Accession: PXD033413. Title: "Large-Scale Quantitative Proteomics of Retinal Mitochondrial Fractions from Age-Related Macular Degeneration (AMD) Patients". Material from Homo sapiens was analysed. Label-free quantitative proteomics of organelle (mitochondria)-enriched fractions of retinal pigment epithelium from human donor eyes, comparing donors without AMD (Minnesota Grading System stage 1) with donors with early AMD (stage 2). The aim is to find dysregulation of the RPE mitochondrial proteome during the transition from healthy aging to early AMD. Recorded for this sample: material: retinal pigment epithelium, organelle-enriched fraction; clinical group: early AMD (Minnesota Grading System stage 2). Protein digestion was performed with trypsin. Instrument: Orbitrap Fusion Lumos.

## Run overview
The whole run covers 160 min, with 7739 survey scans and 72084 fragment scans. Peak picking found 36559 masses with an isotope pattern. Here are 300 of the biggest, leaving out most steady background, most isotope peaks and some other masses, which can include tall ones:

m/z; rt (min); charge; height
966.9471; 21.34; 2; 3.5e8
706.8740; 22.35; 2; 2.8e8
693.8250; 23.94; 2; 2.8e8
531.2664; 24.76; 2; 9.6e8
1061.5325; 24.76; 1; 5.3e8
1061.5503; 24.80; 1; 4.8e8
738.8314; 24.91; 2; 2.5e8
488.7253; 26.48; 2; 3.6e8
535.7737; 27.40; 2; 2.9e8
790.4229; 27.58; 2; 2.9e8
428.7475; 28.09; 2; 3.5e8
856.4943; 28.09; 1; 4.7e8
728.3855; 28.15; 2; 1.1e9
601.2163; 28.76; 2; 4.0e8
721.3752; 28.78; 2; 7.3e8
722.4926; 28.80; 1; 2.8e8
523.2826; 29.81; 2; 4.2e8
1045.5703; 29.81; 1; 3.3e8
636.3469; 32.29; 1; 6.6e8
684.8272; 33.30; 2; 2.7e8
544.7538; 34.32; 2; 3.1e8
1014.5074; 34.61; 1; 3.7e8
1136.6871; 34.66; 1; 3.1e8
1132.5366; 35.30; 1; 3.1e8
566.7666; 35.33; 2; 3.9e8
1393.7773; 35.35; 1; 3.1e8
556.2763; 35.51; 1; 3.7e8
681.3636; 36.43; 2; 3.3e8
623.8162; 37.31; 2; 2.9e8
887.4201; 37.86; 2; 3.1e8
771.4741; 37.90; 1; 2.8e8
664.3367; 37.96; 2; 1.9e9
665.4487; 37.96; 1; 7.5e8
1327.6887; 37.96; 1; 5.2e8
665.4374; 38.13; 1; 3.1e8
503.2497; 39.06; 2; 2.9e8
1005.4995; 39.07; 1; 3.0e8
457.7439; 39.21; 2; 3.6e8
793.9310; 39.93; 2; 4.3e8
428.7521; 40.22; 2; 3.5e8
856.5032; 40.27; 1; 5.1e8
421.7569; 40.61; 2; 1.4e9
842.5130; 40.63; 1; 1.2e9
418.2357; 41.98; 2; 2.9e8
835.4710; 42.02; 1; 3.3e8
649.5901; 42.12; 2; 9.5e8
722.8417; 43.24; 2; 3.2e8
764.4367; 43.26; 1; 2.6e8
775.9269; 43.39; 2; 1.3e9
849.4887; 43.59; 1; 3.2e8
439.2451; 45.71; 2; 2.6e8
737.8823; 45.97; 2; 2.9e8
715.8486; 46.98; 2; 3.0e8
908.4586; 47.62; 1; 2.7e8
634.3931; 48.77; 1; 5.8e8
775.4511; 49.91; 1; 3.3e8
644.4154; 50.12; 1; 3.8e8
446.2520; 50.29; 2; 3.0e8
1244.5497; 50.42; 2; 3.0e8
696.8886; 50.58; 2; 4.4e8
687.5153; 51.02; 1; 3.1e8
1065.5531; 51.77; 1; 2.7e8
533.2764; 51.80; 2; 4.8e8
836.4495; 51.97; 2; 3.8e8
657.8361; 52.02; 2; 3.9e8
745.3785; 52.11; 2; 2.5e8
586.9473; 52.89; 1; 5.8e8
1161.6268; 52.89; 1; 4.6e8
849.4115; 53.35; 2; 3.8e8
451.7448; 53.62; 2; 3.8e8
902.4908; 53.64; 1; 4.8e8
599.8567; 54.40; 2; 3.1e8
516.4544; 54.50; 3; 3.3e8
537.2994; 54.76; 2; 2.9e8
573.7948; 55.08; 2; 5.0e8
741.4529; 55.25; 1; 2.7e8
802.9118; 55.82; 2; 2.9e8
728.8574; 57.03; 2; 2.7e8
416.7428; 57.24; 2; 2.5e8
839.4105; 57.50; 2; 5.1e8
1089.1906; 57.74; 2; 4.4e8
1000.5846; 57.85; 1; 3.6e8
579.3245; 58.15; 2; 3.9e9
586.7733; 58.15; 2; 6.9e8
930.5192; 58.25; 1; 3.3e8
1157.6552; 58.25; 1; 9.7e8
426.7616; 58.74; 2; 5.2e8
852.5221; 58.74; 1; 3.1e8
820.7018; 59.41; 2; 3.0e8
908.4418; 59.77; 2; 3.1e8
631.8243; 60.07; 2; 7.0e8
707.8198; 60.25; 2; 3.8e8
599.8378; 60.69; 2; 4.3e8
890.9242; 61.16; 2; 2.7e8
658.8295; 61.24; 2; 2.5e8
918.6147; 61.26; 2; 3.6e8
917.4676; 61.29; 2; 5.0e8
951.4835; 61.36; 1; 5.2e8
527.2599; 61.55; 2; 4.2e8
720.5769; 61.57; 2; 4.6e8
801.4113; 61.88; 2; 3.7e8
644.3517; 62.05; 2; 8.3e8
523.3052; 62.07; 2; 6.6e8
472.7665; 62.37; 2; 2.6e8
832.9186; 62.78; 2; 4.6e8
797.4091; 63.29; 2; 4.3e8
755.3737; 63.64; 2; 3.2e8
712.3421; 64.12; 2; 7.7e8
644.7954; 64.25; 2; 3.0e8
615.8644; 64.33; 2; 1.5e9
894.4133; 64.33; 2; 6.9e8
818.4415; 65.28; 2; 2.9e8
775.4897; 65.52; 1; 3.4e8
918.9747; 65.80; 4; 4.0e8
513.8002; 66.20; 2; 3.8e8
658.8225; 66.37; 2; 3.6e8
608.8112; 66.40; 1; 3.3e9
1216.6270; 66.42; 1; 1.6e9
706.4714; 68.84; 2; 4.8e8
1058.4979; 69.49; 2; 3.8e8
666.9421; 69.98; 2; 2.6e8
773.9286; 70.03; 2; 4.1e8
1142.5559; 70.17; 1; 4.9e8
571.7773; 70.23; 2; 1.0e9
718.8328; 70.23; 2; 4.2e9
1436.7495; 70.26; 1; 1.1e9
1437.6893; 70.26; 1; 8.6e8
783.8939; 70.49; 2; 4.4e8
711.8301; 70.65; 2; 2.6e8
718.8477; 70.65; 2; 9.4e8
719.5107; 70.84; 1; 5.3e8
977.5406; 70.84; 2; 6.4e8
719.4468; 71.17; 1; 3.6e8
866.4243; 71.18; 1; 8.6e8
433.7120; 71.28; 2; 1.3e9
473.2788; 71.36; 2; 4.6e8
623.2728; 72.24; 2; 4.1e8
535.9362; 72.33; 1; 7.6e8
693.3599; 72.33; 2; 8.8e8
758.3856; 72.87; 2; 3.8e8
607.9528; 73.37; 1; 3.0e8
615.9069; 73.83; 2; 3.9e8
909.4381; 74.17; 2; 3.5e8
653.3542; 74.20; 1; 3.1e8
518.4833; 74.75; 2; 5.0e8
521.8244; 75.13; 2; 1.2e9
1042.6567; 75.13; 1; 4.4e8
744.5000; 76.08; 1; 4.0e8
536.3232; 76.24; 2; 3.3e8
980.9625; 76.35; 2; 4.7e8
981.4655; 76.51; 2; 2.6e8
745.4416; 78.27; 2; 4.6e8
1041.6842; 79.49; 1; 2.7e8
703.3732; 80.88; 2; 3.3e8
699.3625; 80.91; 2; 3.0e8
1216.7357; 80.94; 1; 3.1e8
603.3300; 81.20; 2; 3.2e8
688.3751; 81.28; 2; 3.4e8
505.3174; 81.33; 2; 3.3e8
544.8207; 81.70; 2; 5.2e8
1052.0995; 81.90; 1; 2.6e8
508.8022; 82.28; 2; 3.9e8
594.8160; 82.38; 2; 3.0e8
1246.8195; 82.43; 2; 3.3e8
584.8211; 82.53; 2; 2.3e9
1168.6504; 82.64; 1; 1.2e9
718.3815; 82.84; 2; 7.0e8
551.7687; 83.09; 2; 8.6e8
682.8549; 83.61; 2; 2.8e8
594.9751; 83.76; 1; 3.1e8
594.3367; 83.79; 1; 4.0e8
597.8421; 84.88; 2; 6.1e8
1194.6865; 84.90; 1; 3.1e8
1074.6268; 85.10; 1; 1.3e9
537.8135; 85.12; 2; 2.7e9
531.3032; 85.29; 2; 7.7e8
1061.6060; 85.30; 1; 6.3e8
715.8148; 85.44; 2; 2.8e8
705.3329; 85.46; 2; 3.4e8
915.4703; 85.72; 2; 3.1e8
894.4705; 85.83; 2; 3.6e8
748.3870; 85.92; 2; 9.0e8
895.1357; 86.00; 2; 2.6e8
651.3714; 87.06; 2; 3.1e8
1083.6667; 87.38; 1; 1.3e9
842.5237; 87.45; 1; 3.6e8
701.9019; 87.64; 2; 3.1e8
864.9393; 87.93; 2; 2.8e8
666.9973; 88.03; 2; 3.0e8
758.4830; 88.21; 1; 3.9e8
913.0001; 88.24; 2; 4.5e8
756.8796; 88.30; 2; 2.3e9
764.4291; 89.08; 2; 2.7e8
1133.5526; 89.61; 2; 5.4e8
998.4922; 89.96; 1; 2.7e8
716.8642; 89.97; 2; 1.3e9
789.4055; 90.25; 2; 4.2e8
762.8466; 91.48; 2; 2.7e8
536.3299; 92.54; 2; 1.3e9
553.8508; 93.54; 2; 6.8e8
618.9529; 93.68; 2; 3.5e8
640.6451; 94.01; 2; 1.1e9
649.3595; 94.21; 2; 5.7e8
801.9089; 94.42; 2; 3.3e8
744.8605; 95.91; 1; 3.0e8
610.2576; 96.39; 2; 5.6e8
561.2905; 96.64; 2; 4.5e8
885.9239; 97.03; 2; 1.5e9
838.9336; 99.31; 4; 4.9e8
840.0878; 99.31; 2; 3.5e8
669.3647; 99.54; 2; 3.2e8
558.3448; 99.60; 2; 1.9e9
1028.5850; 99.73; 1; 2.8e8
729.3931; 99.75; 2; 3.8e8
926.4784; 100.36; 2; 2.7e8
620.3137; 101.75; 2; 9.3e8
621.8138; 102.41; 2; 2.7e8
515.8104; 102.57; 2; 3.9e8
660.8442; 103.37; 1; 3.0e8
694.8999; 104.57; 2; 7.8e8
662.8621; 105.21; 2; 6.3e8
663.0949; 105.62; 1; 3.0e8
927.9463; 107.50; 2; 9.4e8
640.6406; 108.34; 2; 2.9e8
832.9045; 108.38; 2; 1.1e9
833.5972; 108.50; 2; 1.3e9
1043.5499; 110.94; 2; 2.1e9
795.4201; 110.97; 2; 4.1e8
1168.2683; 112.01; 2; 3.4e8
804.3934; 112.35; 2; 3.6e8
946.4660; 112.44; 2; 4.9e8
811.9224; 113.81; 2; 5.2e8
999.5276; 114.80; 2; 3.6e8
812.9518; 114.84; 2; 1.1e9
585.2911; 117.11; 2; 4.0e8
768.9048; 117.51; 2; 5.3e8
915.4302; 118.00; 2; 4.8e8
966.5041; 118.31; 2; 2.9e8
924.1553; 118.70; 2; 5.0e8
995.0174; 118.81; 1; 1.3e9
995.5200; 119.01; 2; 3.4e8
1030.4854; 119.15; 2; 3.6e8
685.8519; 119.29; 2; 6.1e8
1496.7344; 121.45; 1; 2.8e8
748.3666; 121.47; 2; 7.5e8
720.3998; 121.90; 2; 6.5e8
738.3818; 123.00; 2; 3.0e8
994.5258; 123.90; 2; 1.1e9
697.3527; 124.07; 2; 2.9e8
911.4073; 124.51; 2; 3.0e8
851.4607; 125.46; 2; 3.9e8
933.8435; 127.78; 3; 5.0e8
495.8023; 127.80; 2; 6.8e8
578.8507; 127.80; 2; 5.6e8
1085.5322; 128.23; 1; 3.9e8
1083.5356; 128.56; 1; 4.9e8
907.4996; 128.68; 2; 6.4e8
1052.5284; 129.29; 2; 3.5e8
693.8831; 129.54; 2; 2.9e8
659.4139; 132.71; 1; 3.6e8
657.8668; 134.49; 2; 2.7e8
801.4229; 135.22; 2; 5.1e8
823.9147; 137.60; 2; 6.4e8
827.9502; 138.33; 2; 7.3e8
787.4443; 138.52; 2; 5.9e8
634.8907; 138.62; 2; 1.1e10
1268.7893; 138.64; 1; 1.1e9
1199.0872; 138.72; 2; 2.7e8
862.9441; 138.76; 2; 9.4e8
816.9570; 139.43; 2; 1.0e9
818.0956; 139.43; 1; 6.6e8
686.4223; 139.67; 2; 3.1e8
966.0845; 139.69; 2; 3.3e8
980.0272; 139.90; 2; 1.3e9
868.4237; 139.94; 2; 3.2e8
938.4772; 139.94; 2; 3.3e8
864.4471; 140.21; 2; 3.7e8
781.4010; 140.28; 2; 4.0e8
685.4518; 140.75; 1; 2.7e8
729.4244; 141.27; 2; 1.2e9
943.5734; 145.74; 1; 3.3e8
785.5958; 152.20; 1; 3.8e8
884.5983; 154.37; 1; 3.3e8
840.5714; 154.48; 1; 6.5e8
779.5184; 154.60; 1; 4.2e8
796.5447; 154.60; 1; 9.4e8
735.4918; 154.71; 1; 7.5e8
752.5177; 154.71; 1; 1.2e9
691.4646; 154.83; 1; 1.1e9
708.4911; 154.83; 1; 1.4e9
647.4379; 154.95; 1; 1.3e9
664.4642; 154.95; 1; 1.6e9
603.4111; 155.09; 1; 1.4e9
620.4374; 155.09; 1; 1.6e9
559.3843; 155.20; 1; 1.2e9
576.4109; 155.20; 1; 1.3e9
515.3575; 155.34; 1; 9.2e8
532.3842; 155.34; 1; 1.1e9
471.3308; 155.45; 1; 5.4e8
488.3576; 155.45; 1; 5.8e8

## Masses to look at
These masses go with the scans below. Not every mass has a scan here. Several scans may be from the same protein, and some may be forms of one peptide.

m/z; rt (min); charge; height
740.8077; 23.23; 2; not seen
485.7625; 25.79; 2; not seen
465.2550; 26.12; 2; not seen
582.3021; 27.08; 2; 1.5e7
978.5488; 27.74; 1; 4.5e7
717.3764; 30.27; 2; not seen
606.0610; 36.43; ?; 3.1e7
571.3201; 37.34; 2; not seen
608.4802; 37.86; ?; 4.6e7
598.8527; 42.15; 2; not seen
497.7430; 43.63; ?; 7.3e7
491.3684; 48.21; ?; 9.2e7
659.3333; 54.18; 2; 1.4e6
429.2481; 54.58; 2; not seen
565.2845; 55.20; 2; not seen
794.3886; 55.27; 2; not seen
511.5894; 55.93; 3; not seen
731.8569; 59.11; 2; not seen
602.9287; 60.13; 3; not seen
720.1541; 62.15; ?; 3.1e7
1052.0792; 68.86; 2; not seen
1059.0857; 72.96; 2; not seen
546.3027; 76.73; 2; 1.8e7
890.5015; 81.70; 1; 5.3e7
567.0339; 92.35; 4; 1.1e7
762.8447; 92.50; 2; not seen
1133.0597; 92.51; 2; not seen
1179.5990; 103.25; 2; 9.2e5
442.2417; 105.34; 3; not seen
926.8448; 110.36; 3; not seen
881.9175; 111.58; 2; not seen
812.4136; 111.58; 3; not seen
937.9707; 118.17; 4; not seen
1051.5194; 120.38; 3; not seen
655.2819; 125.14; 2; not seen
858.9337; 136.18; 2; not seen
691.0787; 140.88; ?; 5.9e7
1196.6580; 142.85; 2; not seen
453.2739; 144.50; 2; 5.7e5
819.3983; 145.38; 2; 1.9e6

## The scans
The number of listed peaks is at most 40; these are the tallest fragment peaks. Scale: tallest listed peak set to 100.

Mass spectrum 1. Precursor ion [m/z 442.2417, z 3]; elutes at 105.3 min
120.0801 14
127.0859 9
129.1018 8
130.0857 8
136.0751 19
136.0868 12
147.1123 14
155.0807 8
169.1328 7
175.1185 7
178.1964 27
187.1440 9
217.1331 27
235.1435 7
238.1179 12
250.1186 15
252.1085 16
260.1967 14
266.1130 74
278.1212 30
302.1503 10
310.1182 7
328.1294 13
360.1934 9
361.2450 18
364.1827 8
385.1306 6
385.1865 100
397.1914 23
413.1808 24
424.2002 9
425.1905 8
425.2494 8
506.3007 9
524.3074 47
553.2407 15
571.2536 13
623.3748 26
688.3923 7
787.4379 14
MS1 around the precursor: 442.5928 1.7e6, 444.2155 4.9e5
What each peak is:
120.0801: immonium F
129.1018: y1-H2O
130.0857: y1-NH3
136.0751: immonium Y
147.1123: y1
260.1967: y2
266.1130: b3-H2O
302.1503: internal-GPF
361.2450: y3
413.1808: b4-H2O
506.3007: y4-H2O
524.3074: y4
571.2536: b6-H2O
623.3748: y5
First choice: EGPFGTLVYTIK
Confidence in the match: high
Alternatives: none found

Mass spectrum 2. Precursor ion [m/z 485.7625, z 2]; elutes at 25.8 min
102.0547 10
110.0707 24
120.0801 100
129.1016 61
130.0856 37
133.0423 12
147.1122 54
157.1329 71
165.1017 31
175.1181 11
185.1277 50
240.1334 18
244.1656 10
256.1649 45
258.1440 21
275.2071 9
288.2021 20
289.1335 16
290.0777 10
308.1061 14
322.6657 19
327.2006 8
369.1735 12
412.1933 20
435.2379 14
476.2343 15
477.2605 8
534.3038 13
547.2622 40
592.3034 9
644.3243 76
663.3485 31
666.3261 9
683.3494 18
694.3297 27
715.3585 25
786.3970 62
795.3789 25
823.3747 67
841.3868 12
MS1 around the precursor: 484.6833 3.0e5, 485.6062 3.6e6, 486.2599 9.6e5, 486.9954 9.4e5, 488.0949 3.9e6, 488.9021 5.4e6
What each peak is:
102.0547: immonium E
129.1016: y1-H2O
130.0856: y1-NH3
147.1122: y1
157.1329: a2
185.1277: b2
240.1334: internal-AAP
256.1649: b3
258.1440: y2-H2O
322.6657: y6++
327.2006: b4
369.1735: internal-PAAE
476.2343: y4
644.3243: y6
715.3585: y7
786.3970: y8
First choice: ALAAPAAEEK
Confidence in the match: very high
Alternatives: none found

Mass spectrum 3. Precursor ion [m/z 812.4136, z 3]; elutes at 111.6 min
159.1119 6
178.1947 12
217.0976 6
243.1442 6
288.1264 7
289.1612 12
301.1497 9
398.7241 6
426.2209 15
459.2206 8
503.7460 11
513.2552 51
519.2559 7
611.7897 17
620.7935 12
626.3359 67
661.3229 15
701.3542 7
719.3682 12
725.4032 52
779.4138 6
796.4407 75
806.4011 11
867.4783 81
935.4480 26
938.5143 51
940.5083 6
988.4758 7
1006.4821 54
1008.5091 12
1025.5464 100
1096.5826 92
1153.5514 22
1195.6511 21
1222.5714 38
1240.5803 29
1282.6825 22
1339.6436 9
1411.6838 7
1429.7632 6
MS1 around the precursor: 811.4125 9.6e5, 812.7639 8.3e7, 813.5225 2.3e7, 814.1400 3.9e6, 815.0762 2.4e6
What each peak is:
243.1442: b2
289.1612: y2
301.1497: internal-ASAA
398.7241: y7++
426.2209: y3
459.2206: b8-H2O++
503.7460: b9++
513.2552: y4
519.2559: b4
611.7897: b11-H2O++
620.7935: b11++
626.3359: y5
661.3229: b12-H2O++
701.3542: b6-H2O
719.3682: b6
725.4032: y6
779.4138: y7-NH3
796.4407: y7
806.4011: b7
867.4783: y8
935.4480: b8
938.5143: y9
988.4758: b9-H2O
1006.4821: b9
1025.5464: y10
1096.5826: y11
1153.5514: b10
1195.6511: y12
1222.5714: b11-H2O
1240.5803: b11
1282.6825: y13
1339.6436: b12
1429.7632: y14
First choice: KNFESLSEAFSVASAAAVLSHNR
Confidence in the match: very high
Alternatives: none found

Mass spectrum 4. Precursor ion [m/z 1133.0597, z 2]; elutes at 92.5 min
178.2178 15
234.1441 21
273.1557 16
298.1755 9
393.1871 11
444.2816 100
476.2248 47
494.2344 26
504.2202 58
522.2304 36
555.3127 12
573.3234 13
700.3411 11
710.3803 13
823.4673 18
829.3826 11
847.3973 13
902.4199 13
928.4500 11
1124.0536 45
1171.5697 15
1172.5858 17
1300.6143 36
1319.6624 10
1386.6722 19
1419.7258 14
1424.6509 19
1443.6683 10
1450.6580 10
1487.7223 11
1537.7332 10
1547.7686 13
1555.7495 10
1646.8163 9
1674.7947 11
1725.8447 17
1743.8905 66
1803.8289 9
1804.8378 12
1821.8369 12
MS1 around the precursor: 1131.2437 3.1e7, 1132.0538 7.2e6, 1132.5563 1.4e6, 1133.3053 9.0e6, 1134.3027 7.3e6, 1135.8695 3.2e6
What each peak is:
234.1441: y2
298.1755: internal-PLS
393.1871: internal-PSAH
444.2816: y4
494.2344: a5
504.2202: b5-H2O
522.2304: b5
555.3127: y5-H2O
573.3234: y5
700.3411: b7-H2O
710.3803: y6
823.4673: y7
829.3826: b8-H2O
847.3973: b8
902.4199: b16-H2O++
928.4500: b9-H2O
1124.0536: prec-H2O++
1172.5858: y10
1319.6624: y11
1424.6509: b13-H2O
1537.7332: b14-H2O
1547.7686: y13
1555.7495: b14
1674.7947: b15-H2O
1743.8905: y15
1803.8289: b16-H2O
1804.8378: b16-H2O isotope
1821.8369: b16
First choice: EPSAHPVEVFSFDLHEPLSK
Confidence in the match: very high
Alternatives: none found

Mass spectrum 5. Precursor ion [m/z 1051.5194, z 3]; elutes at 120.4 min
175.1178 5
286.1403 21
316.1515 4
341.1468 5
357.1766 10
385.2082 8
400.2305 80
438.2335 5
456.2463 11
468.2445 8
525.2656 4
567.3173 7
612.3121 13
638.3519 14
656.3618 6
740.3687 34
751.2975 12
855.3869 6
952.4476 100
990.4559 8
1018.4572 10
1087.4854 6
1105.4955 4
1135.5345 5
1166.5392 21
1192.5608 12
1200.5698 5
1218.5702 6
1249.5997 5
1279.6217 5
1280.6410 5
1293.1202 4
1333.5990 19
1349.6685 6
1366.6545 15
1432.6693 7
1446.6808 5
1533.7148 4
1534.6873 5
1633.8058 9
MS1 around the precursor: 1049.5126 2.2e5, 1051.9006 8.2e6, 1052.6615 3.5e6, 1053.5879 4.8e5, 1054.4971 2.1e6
What each peak is:
175.1178: y1
286.1403: b3
316.1515: internal-SLD
341.1468: internal-DPQ
385.2082: b4
400.2305: y3
438.2335: b5-H2O
456.2463: b5
612.3121: y5
638.3519: b7-H2O
656.3618: b7
740.3687: y7
855.3869: y8
952.4476: y9
1135.5345: y23-NH3++
1166.5392: y11
1192.5608: y24++
1279.6217: y12
1366.6545: y13
1633.8058: y16
First choice: GDLVALSLPAGHGDTDGPISLDVPDGAPDPQR
Confidence in the match: high
Alternatives: none found

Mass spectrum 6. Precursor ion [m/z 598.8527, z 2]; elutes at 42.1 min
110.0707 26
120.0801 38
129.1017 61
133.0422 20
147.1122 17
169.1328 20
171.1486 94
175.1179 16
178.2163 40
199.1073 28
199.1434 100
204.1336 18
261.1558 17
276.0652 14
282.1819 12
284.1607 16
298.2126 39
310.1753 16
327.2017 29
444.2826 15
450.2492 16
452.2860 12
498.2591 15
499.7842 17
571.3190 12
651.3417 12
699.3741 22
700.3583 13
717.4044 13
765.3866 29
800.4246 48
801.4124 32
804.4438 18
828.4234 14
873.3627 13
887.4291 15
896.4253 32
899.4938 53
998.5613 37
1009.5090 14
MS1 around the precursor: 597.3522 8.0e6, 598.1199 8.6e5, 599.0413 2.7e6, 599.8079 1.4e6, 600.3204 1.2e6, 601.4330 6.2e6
What each peak is:
129.1017: y1-H2O
147.1122: y1
171.1486: a2
199.1434: b2
204.1336: y2
298.2126: b3
450.2492: y10++
499.7842: y11++
571.3190: y6
699.3741: y8
800.4246: y9
899.4938: y10
998.5613: y11
First choice: VVVVTGANT(-h2o)GIGK
Confidence in the match: high
Alternatives: none found

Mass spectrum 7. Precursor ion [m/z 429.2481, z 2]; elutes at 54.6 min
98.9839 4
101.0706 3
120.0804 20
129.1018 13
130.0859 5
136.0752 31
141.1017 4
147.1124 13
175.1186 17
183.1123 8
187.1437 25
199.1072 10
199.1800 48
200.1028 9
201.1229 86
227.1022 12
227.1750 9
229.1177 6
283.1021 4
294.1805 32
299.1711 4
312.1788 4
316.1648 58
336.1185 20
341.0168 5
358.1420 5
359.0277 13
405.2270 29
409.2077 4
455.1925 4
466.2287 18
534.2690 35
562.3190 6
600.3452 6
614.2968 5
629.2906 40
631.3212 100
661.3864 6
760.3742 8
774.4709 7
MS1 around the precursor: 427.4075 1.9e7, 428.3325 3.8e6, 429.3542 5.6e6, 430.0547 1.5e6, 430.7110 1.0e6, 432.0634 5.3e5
What each peak is:
175.1186: y1
199.1072: internal-PE-CO
199.1800: a2
227.1022: internal-PE
227.1750: b2
316.1648: y5++
358.1420: internal-PEM
405.2270: y3
534.2690: y4
614.2968: y5-NH3
631.3212: y5
First choice: LLPEMVR
Confidence in the match: very high
Alternatives: none found

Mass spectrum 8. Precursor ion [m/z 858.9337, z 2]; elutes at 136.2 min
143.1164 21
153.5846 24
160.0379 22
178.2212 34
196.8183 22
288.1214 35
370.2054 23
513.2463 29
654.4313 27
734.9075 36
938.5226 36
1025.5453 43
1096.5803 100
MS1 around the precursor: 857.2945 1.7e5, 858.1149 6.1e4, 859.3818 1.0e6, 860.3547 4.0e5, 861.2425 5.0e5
Compared with scan 3, the neutral mass is about 718.37 Da lighter. Recurring here: scan 3's y4, y9, y10 and y11. Moved by the same mass: scan 3's b9 to 288.1214 (b3 here).
What each peak is:
288.1214: b3
513.2463: y4
938.5226: y9
1025.5453: y10
1096.5803: y11
First choice: SEAFSVASAAAVLSHNR
Confidence in the match: high
Alternatives: none found

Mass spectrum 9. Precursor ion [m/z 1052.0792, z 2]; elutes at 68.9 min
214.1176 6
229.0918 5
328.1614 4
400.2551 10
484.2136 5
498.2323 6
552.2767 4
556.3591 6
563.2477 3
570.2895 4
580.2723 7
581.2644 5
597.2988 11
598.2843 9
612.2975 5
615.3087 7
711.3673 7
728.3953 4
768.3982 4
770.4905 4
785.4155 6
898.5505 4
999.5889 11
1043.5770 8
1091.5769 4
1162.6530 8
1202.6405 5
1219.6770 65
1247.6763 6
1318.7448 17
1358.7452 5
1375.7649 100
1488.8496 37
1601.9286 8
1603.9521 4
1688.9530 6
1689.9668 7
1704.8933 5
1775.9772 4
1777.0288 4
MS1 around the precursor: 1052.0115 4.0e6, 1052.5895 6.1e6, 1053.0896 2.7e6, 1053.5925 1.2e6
What each peak is:
214.1176: b2
229.0918: internal-NN
328.1614: b3
400.2551: y4
484.2136: b5-H2O
556.3591: y5
597.2988: b6-H2O
598.2843: b6-NH3
615.3087: b6
711.3673: b7-NH3
728.3953: b7
768.3982: b8-NH3
770.4905: y7
785.4155: b8
898.5505: y8
999.5889: y9
1043.5770: prec-NH3++
1162.6530: y10
1202.6405: y11-NH3
1219.6770: y11
1318.7448: y12
1358.7452: y13-NH3
1375.7649: y13
1488.8496: y14
1601.9286: y15
1688.9530: y16
1689.9668: y16 isotope
1775.9772: y17
First choice: VNNSSLIGVGYTQTLRPGVK
Confidence in the match: very high
Alternatives: none found

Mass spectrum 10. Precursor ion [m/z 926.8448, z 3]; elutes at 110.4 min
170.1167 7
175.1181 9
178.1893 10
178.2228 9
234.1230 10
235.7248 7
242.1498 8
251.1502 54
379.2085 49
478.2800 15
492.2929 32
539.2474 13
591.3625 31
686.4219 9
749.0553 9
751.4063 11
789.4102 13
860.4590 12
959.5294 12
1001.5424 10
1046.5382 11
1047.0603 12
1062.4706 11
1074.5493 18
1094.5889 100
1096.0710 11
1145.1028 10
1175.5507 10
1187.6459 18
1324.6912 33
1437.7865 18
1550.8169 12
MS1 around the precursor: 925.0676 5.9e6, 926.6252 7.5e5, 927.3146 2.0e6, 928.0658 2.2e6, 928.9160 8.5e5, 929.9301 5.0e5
What each peak is:
175.1181: y1
242.1498: internal-QL
251.1502: b2
379.2085: b3
478.2800: internal-HQLV
492.2929: b4
539.2474: internal-PPQTD
591.3625: b5
789.4102: y8
860.4590: y9
959.5294: y10
1074.5493: y11
1094.5889: y21++
1187.6459: y12
1324.6912: y13
1437.7865: y14
First choice: LHQLVPPQTDVLLHIDVAAAQTGVSR
Confidence in the match: high
Alternatives: none found

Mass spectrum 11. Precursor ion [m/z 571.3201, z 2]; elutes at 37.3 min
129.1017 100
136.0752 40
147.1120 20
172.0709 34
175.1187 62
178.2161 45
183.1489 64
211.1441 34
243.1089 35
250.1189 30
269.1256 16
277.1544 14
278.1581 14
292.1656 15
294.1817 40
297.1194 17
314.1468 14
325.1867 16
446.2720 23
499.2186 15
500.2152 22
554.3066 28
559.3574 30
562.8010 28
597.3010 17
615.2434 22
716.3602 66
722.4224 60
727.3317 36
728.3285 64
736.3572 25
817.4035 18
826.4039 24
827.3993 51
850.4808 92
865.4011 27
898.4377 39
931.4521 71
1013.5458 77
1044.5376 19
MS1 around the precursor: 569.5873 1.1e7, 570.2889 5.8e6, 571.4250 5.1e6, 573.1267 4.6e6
What each peak is:
136.0752: immonium Y
175.1187: y1
292.1656: b2
446.2720: y4
559.3574: y5
722.4224: y6
850.4808: y7
1013.5458: y8
First choice: KYQYLLTGR
Confidence in the match: very high
Alternatives: none found

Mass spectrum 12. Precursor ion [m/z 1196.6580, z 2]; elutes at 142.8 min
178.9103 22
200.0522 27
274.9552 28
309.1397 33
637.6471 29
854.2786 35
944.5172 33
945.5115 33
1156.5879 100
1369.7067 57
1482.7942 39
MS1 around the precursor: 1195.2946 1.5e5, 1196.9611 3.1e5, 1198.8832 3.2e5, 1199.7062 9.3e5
What each peak is:
944.5172: y8
1156.5879: y10
1369.7067: y13
1482.7942: y14
First choice: SLDLTGPLLLGGVPDLPESFPVR
Confidence in the match: low
Alternatives: none found

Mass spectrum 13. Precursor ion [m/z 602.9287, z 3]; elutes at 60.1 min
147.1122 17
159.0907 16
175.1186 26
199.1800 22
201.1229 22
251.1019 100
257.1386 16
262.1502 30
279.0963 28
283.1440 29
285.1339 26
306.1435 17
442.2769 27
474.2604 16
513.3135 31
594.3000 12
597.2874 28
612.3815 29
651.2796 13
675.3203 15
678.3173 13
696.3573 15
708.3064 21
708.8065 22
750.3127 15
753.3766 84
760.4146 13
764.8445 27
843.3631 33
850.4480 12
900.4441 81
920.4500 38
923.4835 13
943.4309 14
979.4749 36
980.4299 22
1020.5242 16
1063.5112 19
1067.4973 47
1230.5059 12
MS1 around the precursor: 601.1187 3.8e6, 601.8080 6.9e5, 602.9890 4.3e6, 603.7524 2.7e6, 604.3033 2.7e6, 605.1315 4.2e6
What each peak is:
175.1186: y1
251.1019: a2
279.0963: b2
306.1435: y5++
651.2796: y11++
708.3064: y12++
708.8065: y12++ isotope
764.8445: y13++
843.3631: y7
980.4299: y8
1230.5059: y10
First choice: DYINAYSHTMSEYGR
Confidence in the match: very high
Alternatives: none found
Looks chimeric with: AAYFGVYDTAK (2+, m/z 603.29): y1 147.1122, y5 597.2874, y6 696.3573, y7 753.3766, y8 900.4441, y9 1063.5112

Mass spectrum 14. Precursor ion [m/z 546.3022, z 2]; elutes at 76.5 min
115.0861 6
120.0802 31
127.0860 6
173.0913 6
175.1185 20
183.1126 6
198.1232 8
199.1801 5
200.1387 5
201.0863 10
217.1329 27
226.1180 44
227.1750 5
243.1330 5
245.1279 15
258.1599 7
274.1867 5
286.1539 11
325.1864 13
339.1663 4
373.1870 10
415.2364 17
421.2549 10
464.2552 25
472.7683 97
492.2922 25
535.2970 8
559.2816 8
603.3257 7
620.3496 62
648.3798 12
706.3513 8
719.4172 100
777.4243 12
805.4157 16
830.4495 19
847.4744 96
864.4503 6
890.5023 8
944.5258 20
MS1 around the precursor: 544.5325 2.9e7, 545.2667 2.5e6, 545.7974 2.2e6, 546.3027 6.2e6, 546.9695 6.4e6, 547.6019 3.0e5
What each peak is:
120.0802: immonium F
175.1185: y1
198.1232: internal-PQ-CO
217.1329: a2
226.1180: internal-PQ
245.1279: b2
274.1867: y2
325.1864: internal-PQV
373.1870: b3
421.2549: y3
464.2552: y8-NH3++
472.7683: y8++
492.2922: y4
603.3257: y5-NH3
620.3496: y5
719.4172: y6
830.4495: y7-NH3
847.4744: y7
944.5258: y8
First choice: FPQVQAFVR
Confidence in the match: very high
Alternatives: none found

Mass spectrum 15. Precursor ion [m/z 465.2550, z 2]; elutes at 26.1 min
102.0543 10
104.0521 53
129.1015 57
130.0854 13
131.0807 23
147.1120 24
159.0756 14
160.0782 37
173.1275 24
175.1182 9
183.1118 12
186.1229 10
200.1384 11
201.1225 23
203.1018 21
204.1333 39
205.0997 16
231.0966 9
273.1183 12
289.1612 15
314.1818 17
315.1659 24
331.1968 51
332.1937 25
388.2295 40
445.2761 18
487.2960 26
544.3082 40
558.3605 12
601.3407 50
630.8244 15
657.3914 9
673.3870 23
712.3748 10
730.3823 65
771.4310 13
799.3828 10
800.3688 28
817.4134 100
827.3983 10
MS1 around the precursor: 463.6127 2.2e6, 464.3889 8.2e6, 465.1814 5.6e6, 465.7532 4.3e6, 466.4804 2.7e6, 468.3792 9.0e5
What each peak is:
129.1015: y1-H2O
130.0854: y1-NH3
131.0807: a2
147.1120: y1
159.0756: b2
273.1183: b3
331.1968: y3
544.3082: y6
657.3914: y7
771.4310: y8
First choice: SANLGGVPSK
Confidence in the match: very high
Alternatives: none found

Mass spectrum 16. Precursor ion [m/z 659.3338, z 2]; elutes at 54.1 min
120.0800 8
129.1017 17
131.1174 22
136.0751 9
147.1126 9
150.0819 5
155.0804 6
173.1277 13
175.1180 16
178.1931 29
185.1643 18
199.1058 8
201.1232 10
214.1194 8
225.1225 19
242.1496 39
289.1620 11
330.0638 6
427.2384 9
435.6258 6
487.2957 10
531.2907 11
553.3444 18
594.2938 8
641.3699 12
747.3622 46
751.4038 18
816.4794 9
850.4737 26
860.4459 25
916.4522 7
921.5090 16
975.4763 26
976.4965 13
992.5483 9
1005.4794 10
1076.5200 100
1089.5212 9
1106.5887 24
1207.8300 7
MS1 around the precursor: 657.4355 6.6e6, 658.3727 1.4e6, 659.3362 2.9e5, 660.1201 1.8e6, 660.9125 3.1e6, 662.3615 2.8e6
What each peak is:
173.1277: internal-IS-CO
175.1180: y1
201.1232: internal-IS
225.1225: b2-NH3
242.1496: b2
289.1620: y2
531.2907: y4
747.3622: y6
860.4459: y7
975.4763: y8
1076.5200: y9
First choice: LQTDISELENR
Confidence in the match: very high
Alternatives: none found

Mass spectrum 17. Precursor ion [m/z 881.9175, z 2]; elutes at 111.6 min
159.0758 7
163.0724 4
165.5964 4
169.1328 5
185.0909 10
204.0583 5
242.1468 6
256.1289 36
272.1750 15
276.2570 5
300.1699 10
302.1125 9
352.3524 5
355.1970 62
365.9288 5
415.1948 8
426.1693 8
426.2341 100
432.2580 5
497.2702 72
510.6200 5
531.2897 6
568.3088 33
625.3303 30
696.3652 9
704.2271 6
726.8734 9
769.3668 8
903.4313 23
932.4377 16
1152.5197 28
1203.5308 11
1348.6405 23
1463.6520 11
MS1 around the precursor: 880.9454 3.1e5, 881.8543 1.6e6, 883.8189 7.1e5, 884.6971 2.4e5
What each peak is:
272.1750: a2
300.1699: b2
415.1948: b3
769.3668: y7
932.4377: y8
1152.5197: y10
1348.6405: y12
1463.6520: y13
First choice: LWDPVGYYYSDGSLK
Confidence in the match: high
Alternatives: none found

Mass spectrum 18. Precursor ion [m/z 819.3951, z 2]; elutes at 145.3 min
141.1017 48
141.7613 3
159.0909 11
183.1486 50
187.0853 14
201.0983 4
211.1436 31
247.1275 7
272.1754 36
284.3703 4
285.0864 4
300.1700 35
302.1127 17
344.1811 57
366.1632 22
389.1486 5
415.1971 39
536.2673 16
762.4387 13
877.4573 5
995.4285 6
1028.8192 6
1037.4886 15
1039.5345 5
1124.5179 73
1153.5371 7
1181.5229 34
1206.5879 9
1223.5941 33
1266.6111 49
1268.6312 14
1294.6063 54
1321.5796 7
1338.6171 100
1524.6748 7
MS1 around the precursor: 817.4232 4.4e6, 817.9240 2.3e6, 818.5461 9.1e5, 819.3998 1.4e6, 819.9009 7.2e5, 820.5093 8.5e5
What each peak is: none
First choice: no reliable match

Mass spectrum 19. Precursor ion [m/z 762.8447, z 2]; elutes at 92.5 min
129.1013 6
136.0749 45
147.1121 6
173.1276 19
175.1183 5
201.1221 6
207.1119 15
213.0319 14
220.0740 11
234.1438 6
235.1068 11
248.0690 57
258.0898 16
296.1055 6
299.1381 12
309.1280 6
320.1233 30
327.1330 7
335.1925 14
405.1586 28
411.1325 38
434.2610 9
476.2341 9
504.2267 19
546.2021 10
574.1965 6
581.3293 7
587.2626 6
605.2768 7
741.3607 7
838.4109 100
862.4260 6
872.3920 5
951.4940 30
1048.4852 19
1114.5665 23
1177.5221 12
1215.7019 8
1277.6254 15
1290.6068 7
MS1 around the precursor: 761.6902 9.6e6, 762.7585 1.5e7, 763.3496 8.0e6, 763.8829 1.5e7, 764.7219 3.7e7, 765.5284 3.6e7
What each peak is:
129.1013: y1-H2O
136.0749: immonium Y
147.1121: y1
173.1276: internal-VT-CO
201.1221: internal-VT
220.0740: a2
234.1438: y2
248.0690: b2
258.0898: internal-PC(cam)
299.1381: internal-YY-CO
327.1330: internal-YY
335.1925: y3
405.1586: internal-PC(cam)F
411.1325: b3
434.2610: y4
504.2267: internal-PC(cam)FV
546.2021: a4
574.1965: b4
581.3293: y5
605.2768: internal-PC(cam)FVT
741.3607: y6
838.4109: y7
951.4940: y8
1114.5665: y9
1277.6254: y10
First choice: SC(cam)YYLPC(cam)FVTSK
Confidence in the match: very high
Alternatives: none found

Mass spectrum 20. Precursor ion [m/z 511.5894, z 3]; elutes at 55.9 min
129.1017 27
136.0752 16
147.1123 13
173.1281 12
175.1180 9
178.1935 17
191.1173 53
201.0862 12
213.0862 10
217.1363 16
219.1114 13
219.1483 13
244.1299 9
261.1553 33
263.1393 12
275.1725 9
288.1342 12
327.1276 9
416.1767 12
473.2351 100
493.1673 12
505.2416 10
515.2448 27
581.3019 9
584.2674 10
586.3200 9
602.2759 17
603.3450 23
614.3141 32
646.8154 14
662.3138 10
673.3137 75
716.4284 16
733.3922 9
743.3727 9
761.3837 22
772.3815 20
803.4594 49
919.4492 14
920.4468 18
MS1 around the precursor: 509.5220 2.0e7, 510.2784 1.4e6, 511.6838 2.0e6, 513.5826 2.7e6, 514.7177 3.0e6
What each peak is:
129.1017: y1-H2O
147.1123: y1
201.0862: internal-AE
213.0862: internal-PD
244.1299: y2-NH3
261.1553: y2
327.1276: internal-PDN
416.1767: b4
473.2351: y4
515.2448: b5
584.2674: y5-H2O
586.3200: a6
602.2759: y5
614.3141: b6
673.3137: y6
743.3727: b7-H2O
761.3837: b7
772.3815: y7
919.4492: y8
First choice: TGQEVVFVAEPDNK
Confidence in the match: very high
Alternatives: none found

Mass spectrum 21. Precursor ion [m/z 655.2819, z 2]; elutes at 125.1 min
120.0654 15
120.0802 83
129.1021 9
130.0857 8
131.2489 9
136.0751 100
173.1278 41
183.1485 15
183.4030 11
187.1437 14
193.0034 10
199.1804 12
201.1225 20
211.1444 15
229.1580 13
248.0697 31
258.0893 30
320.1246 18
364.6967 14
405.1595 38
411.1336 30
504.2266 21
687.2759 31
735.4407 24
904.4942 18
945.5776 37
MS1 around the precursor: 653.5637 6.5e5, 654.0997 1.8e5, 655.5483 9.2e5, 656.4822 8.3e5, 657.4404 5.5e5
Compared with scan 19, the neutral mass is about 215.13 Da lighter. The peaks in common include scan 19's b2 and b3. Moved by the same mass: scan 19's y3 to 120.0654 (y1 here).
What each peak is:
120.0654: y1
120.0802: immonium F
136.0751: immonium Y
183.1485: internal-LP-CO
201.1225: y2-H2O
211.1444: internal-LP
248.0697: b2
258.0893: internal-PC(cam)
405.1595: internal-PC(cam)F
411.1336: b3
504.2266: internal-PC(cam)FV
687.2759: b5
First choice: SC(cam)YYLPC(cam)FVT
Confidence in the match: moderate
Alternatives: none found

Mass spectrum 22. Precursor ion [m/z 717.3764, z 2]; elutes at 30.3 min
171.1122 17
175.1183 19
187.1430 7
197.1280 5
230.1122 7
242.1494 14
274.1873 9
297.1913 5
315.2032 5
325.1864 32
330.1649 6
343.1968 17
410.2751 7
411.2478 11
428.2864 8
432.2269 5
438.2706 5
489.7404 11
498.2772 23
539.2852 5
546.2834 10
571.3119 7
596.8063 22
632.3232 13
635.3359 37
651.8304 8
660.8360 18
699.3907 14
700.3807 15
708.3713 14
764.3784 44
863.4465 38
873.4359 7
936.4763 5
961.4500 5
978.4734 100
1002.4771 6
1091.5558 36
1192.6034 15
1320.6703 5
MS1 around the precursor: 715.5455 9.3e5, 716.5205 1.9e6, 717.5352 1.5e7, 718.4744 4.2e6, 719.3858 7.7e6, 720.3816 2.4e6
What each peak is:
171.1122: b2
175.1183: y1
230.1122: internal-GAT
242.1494: b3
274.1873: y2
315.2032: a4
325.1864: b4-H2O
330.1649: internal-TID
343.1968: b4
411.2478: y3
432.2269: y7++
438.2706: b5-H2O
489.7404: y8++
498.2772: y4
546.2834: y9++
571.3119: b6
596.8063: y10++
632.3232: y11++
635.3359: y5
651.8304: y12-H2O++
660.8360: y12++
708.3713: prec-H2O++
764.3784: y6
863.4465: y7
936.4763: b9
961.4500: y8-NH3
978.4734: y8
1091.5558: y9
1192.6034: y10
1320.6703: y12
First choice: LGATIDVEHSHVR
Confidence in the match: very high
Alternatives: none found

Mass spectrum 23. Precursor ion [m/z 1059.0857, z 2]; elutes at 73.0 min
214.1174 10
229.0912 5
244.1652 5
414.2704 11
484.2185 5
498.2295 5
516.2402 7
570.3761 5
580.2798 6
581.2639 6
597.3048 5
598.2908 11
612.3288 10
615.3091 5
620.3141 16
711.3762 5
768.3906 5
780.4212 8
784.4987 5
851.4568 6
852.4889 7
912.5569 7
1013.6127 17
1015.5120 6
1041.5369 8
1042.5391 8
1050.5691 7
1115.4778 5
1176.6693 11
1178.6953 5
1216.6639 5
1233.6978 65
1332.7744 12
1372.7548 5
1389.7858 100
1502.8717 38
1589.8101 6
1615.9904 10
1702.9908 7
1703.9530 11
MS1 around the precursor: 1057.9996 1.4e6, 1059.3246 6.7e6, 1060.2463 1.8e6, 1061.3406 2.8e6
What each peak is:
214.1174: b2
229.0912: internal-NN
484.2185: b5-H2O
570.3761: y5
597.3048: b6-H2O
598.2908: b6-NH3
615.3091: b6
711.3762: b7-NH3
768.3906: b8-NH3
784.4987: y7
912.5569: y8
1013.6127: y9
1050.5691: prec-NH3++
1176.6693: y10
1216.6639: y11-NH3
1233.6978: y11
1332.7744: y12
1372.7548: y13-NH3
1389.7858: y13
1502.8717: y14
1702.9908: y16
First choice: VNNSSLIGVGYTQTLR(me)PGVK
Confidence in the match: very low
Alternatives: VNNSSLIGVGYTQTLRPGVK(me) [very low]

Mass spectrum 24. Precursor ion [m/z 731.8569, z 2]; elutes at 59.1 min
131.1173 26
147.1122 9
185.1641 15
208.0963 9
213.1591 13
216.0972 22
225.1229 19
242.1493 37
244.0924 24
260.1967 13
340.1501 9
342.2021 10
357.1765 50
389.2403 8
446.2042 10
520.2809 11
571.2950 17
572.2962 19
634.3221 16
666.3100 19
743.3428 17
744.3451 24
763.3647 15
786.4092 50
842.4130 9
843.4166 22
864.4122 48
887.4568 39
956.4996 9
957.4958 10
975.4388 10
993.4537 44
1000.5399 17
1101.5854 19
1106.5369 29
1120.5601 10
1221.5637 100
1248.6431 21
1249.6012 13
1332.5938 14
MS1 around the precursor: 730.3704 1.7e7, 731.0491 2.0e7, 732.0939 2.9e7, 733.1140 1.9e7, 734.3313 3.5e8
What each peak is:
147.1122: y1
216.0972: internal-QD-CO
225.1229: b2-NH3
242.1493: b2
244.0924: internal-QD
260.1967: y2
340.1501: b3-NH3
357.1765: b3
389.2403: y3
520.2809: y4
634.3221: y5
666.3100: y11-H2O++
763.3647: y6
864.4122: y7
975.4388: y8-H2O
993.4537: y8
1106.5369: y9
1221.5637: y10
1332.5938: y11-NH3
First choice: IQDLETENMELK
Confidence in the match: very high
Alternatives: none found
Looks chimeric with: IVEYLVGDGPQNR (2+, m/z 730.38): b2 213.1591, b3 342.2021, y5 571.2950, y7 743.3428, y8 842.4130

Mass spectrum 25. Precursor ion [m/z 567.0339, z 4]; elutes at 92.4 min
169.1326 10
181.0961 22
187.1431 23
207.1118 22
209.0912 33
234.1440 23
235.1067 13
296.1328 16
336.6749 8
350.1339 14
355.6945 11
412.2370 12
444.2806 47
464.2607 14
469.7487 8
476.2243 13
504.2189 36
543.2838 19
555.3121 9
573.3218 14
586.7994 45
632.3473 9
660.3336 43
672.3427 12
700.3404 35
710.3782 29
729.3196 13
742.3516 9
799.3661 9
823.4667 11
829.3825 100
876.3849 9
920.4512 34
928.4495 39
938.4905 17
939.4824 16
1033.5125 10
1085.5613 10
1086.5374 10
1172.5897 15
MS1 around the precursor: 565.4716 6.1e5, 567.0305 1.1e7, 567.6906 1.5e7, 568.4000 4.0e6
The same neutral mass as scan 4, at another charge and at about the same time. Shared peaks include scan 4's y2, y4, y5, y6, y7 and y10.
What each peak is:
207.1118: internal-FS-CO
209.0912: b2-H2O
234.1440: y2
235.1067: internal-FS
296.1328: internal-SAH
350.1339: internal-SFD
355.6945: y6++
412.2370: y7++
444.2806: y4
469.7487: y8++
504.2189: b5-H2O
543.2838: y9++
555.3121: y5-H2O
573.3218: y5
586.7994: y10++
660.3336: y11++
700.3404: b7-H2O
710.3782: y6
823.4667: y7
829.3825: b8-H2O
928.4495: b9-H2O
938.4905: y8
1085.5613: y9
1172.5897: y10
First choice: EPSAHPVEVFSFDLHEPLSK
Confidence in the match: high
Alternatives: none found

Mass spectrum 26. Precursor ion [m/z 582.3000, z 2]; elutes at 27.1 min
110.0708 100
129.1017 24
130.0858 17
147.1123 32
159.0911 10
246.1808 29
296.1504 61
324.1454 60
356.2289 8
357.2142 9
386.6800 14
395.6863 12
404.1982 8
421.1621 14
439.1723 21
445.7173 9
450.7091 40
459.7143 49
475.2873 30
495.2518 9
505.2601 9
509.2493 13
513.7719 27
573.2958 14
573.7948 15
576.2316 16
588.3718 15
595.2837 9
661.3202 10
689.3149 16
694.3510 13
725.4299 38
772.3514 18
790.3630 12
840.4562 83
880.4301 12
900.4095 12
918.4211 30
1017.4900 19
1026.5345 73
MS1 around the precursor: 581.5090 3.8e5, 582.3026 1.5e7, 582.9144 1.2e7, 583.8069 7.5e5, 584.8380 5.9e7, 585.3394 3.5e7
What each peak is:
110.0708: immonium H
129.1017: y1-H2O
130.0858: y1-NH3
147.1123: y1
159.0911: immonium W
246.1808: y2
296.1504: a2
324.1454: b2
356.2289: y3-H2O
357.2142: y3-NH3
386.6800: b6-H2O++
395.6863: b6++
421.1621: b3-H2O
439.1723: b3
450.7091: b7-H2O++
459.7143: b7++
475.2873: y4
505.2601: y8-NH3++
509.2493: b8++
513.7719: y8++
573.2958: prec-H2O++
573.7948: prec-H2O++ isotope
576.2316: b4
588.3718: y5
661.3202: a5
689.3149: b5
725.4299: y6
772.3514: b6-H2O
790.3630: b6
840.4562: y7
900.4095: b7-H2O
918.4211: b7
1017.4900: b8
1026.5345: y8
First choice: HWDHLTQVK
Confidence in the match: very high
Alternatives: none found

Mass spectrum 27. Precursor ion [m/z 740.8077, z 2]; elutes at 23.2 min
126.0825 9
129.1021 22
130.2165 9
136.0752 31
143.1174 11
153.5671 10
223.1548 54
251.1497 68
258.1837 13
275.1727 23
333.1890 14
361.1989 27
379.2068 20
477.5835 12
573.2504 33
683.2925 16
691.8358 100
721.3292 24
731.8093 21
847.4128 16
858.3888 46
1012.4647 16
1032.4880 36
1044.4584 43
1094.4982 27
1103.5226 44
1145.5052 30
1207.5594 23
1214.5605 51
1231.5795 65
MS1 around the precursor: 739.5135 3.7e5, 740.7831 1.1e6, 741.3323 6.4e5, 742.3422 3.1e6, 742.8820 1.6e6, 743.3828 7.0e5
What each peak is:
136.0752: immonium Y
333.1890: y3
573.2504: y10++
683.2925: y12++
721.3292: y6
731.8093: prec-H2O++
858.3888: y7
1044.4584: y9
1145.5052: y10
First choice: DGYTGEHC(cam)EVSAR
Confidence in the match: very high
Alternatives: none found

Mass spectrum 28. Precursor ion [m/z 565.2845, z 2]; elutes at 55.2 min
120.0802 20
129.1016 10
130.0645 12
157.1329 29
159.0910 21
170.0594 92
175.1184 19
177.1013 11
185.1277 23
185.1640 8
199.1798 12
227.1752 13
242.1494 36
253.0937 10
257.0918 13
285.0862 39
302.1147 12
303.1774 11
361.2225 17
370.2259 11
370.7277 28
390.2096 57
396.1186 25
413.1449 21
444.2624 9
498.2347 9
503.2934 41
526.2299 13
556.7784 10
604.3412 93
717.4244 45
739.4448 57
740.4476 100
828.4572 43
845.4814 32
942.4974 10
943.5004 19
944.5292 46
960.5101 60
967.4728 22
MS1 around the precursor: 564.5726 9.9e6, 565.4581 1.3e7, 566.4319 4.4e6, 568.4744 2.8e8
What each peak is: none
First choice: unassigned

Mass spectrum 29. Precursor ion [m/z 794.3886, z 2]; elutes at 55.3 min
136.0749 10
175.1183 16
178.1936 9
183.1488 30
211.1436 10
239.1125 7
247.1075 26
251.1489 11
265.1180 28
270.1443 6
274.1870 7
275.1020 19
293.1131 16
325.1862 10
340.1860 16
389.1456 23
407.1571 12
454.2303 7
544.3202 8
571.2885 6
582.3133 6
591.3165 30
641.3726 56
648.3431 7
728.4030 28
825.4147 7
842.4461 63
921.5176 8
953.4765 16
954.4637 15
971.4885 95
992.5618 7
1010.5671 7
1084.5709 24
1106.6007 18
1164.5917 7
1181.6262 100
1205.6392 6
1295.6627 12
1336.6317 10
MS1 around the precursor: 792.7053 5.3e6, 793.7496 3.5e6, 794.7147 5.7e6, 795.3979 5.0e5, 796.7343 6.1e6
What each peak is:
136.0749: immonium Y
175.1183: y1
183.1488: internal-PI-CO
211.1436: internal-PI
265.1180: a2
274.1870: y2
275.1020: b2-H2O
293.1131: b2
325.1862: internal-NPI
340.1860: internal-PIE
389.1456: b3-H2O
407.1571: b3
454.2303: internal-NPIE
544.3202: y5
582.3133: y11-H2O++
591.3165: y11++
641.3726: y6
648.3431: y12++
728.4030: y7
825.4147: y8-NH3
842.4461: y8
953.4765: y9-H2O
954.4637: y9-NH3
971.4885: y9
1084.5709: y10
1164.5917: y11-NH3
1181.6262: y11
1295.6627: y12
First choice: EYNPIENSPGNVVR
Confidence in the match: very high
Alternatives: none found

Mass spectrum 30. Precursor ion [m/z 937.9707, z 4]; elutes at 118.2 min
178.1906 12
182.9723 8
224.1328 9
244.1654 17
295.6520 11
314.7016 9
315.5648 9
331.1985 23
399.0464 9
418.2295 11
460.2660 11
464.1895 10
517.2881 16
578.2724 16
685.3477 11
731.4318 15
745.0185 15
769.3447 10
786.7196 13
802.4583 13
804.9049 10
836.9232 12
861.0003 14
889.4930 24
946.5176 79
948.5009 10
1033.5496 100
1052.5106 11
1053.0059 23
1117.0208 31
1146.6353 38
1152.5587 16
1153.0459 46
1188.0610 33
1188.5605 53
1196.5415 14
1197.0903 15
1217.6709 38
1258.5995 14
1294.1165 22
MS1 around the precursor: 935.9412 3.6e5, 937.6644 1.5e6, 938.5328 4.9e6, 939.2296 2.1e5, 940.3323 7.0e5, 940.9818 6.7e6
What each peak is:
244.1654: y2
331.1985: y3
418.2295: y4
731.4318: y7
745.0185: b21+++
802.4583: y8
804.9049: b15++
889.4930: y9
946.5176: y10
1033.5496: y11
1052.5106: b20++
1053.0059: b20++ isotope
1117.0208: b21++
1146.6353: y12
1152.5587: b22++
1188.0610: b23++
1188.5605: b23++ isotope
1217.6709: y13
First choice: FGSADNIAHLKDPLEDGPPEEAAR(cit)ALSGSATLVSSPK
Confidence in the match: high
Alternatives: none found

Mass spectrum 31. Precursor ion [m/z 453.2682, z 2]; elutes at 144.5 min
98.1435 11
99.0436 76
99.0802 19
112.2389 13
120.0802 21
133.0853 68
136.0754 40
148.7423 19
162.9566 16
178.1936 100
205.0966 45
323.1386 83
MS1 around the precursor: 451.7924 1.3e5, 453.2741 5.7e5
What each peak is: none
First choice: no peptide assigned

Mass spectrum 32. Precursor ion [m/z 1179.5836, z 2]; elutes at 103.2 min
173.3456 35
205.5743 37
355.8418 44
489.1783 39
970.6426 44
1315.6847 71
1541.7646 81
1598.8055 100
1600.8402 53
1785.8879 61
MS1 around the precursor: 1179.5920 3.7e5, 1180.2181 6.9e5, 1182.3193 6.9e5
What each peak is:
489.1783: internal-VNC(cam)D
1315.6847: y12
1541.7646: y14
1598.8055: y15
First choice: KASWTWGPEGQGAILLVNC(cam)DR
Confidence in the match: low
Alternatives: none found

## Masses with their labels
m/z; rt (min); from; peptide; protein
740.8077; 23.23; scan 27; DGYTGEHC(cam)EVSAR; CELSR2
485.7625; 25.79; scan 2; ALAAPAAEEK; SLC7A5
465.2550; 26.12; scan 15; SANLGGVPSK; SELENOT
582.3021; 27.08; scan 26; HWDHLTQVK; ECHS1
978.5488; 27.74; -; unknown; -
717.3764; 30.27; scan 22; LGATIDVEHSHVR; RRAGA
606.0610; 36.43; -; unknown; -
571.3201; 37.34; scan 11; KYQYLLTGR; TIMP3
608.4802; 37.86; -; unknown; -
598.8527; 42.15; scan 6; VVVVTGANT(-h2o)GIGK; RDH11
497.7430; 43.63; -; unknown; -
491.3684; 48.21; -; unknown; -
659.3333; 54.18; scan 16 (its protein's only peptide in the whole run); LQTDISELENR; LZTFL1 (rests on one peptide)
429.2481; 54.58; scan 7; LLPEMVR; POFUT2
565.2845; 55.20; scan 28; unknown; -
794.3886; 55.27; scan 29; EYNPIENSPGNVVR; GPNMB
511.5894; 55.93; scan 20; TGQEVVFVAEPDNK; RPN2
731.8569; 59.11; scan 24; IQDLETENMELK; GULP1
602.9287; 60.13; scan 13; DYINAYSHTMSEYGR; STX18
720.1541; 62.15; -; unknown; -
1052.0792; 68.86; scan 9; VNNSSLIGVGYTQTLRPGVK; VDAC2
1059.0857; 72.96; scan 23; VNNSSLIGVGYTQTLR(me)PGVK (only a guess); VDAC2, if the peptide is right
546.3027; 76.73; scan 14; FPQVQAFVR; SELENOF
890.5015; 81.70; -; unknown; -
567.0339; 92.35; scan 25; EPSAHPVEVFSFDLHEPLSK; TMEM175
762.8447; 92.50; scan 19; SC(cam)YYLPC(cam)FVTSK; TIMP3
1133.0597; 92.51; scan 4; EPSAHPVEVFSFDLHEPLSK; TMEM175
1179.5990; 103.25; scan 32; KASWTWGPEGQGAILLVNC(cam)DR (uncertain); PADI2, if the peptide is right
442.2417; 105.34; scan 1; EGPFGTLVYTIK; TIMP3
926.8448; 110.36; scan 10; LHQLVPPQTDVLLHIDVAAAQTGVSR; ALG12
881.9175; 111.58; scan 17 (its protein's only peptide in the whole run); LWDPVGYYYSDGSLK; SEMA4C (rests on one peptide)
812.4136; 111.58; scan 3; KNFESLSEAFSVASAAAVLSHNR; RPN2
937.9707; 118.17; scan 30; FGSADNIAHLKDPLEDGPPEEAAR(cit)ALSGSATLVSSPK; TMCC2
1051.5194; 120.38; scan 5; GDLVALSLPAGHGDTDGPISLDVPDGAPDPQR; TMCC2
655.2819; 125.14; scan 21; SC(cam)YYLPC(cam)FVT (uncertain); TIMP3, if the peptide is right
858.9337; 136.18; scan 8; SEAFSVASAAAVLSHNR; RPN2
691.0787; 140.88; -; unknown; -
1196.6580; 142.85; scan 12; SLDLTGPLLLGGVPDLPESFPVR (uncertain); CELSR2, if the peptide is right
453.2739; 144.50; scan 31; unknown; -
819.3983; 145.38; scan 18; unknown; -

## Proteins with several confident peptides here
- Scans 1, 11 and 19: 3 peptides of Metalloproteinase inhibitor 3 (TIMP3, P35625). These scans cover residues 54-65, 99-107 and 149-160 of its 211 residues. Scan 21 may belong here too.
- Scans 3, 8 and 20: 3 peptides of Dolichyl-diphosphooligosaccharide--protein glycosyltransferase subunit 2 (RPN2, P04844). These scans cover residues 244-266 and 443-456 of its 631 residues.
- Scans 5 and 30: 2 peptides of Transmembrane and coiled-coil domains protein 2 (TMCC2, O75069). These scans cover residues 253-284 and 436-472 of its 709 residues.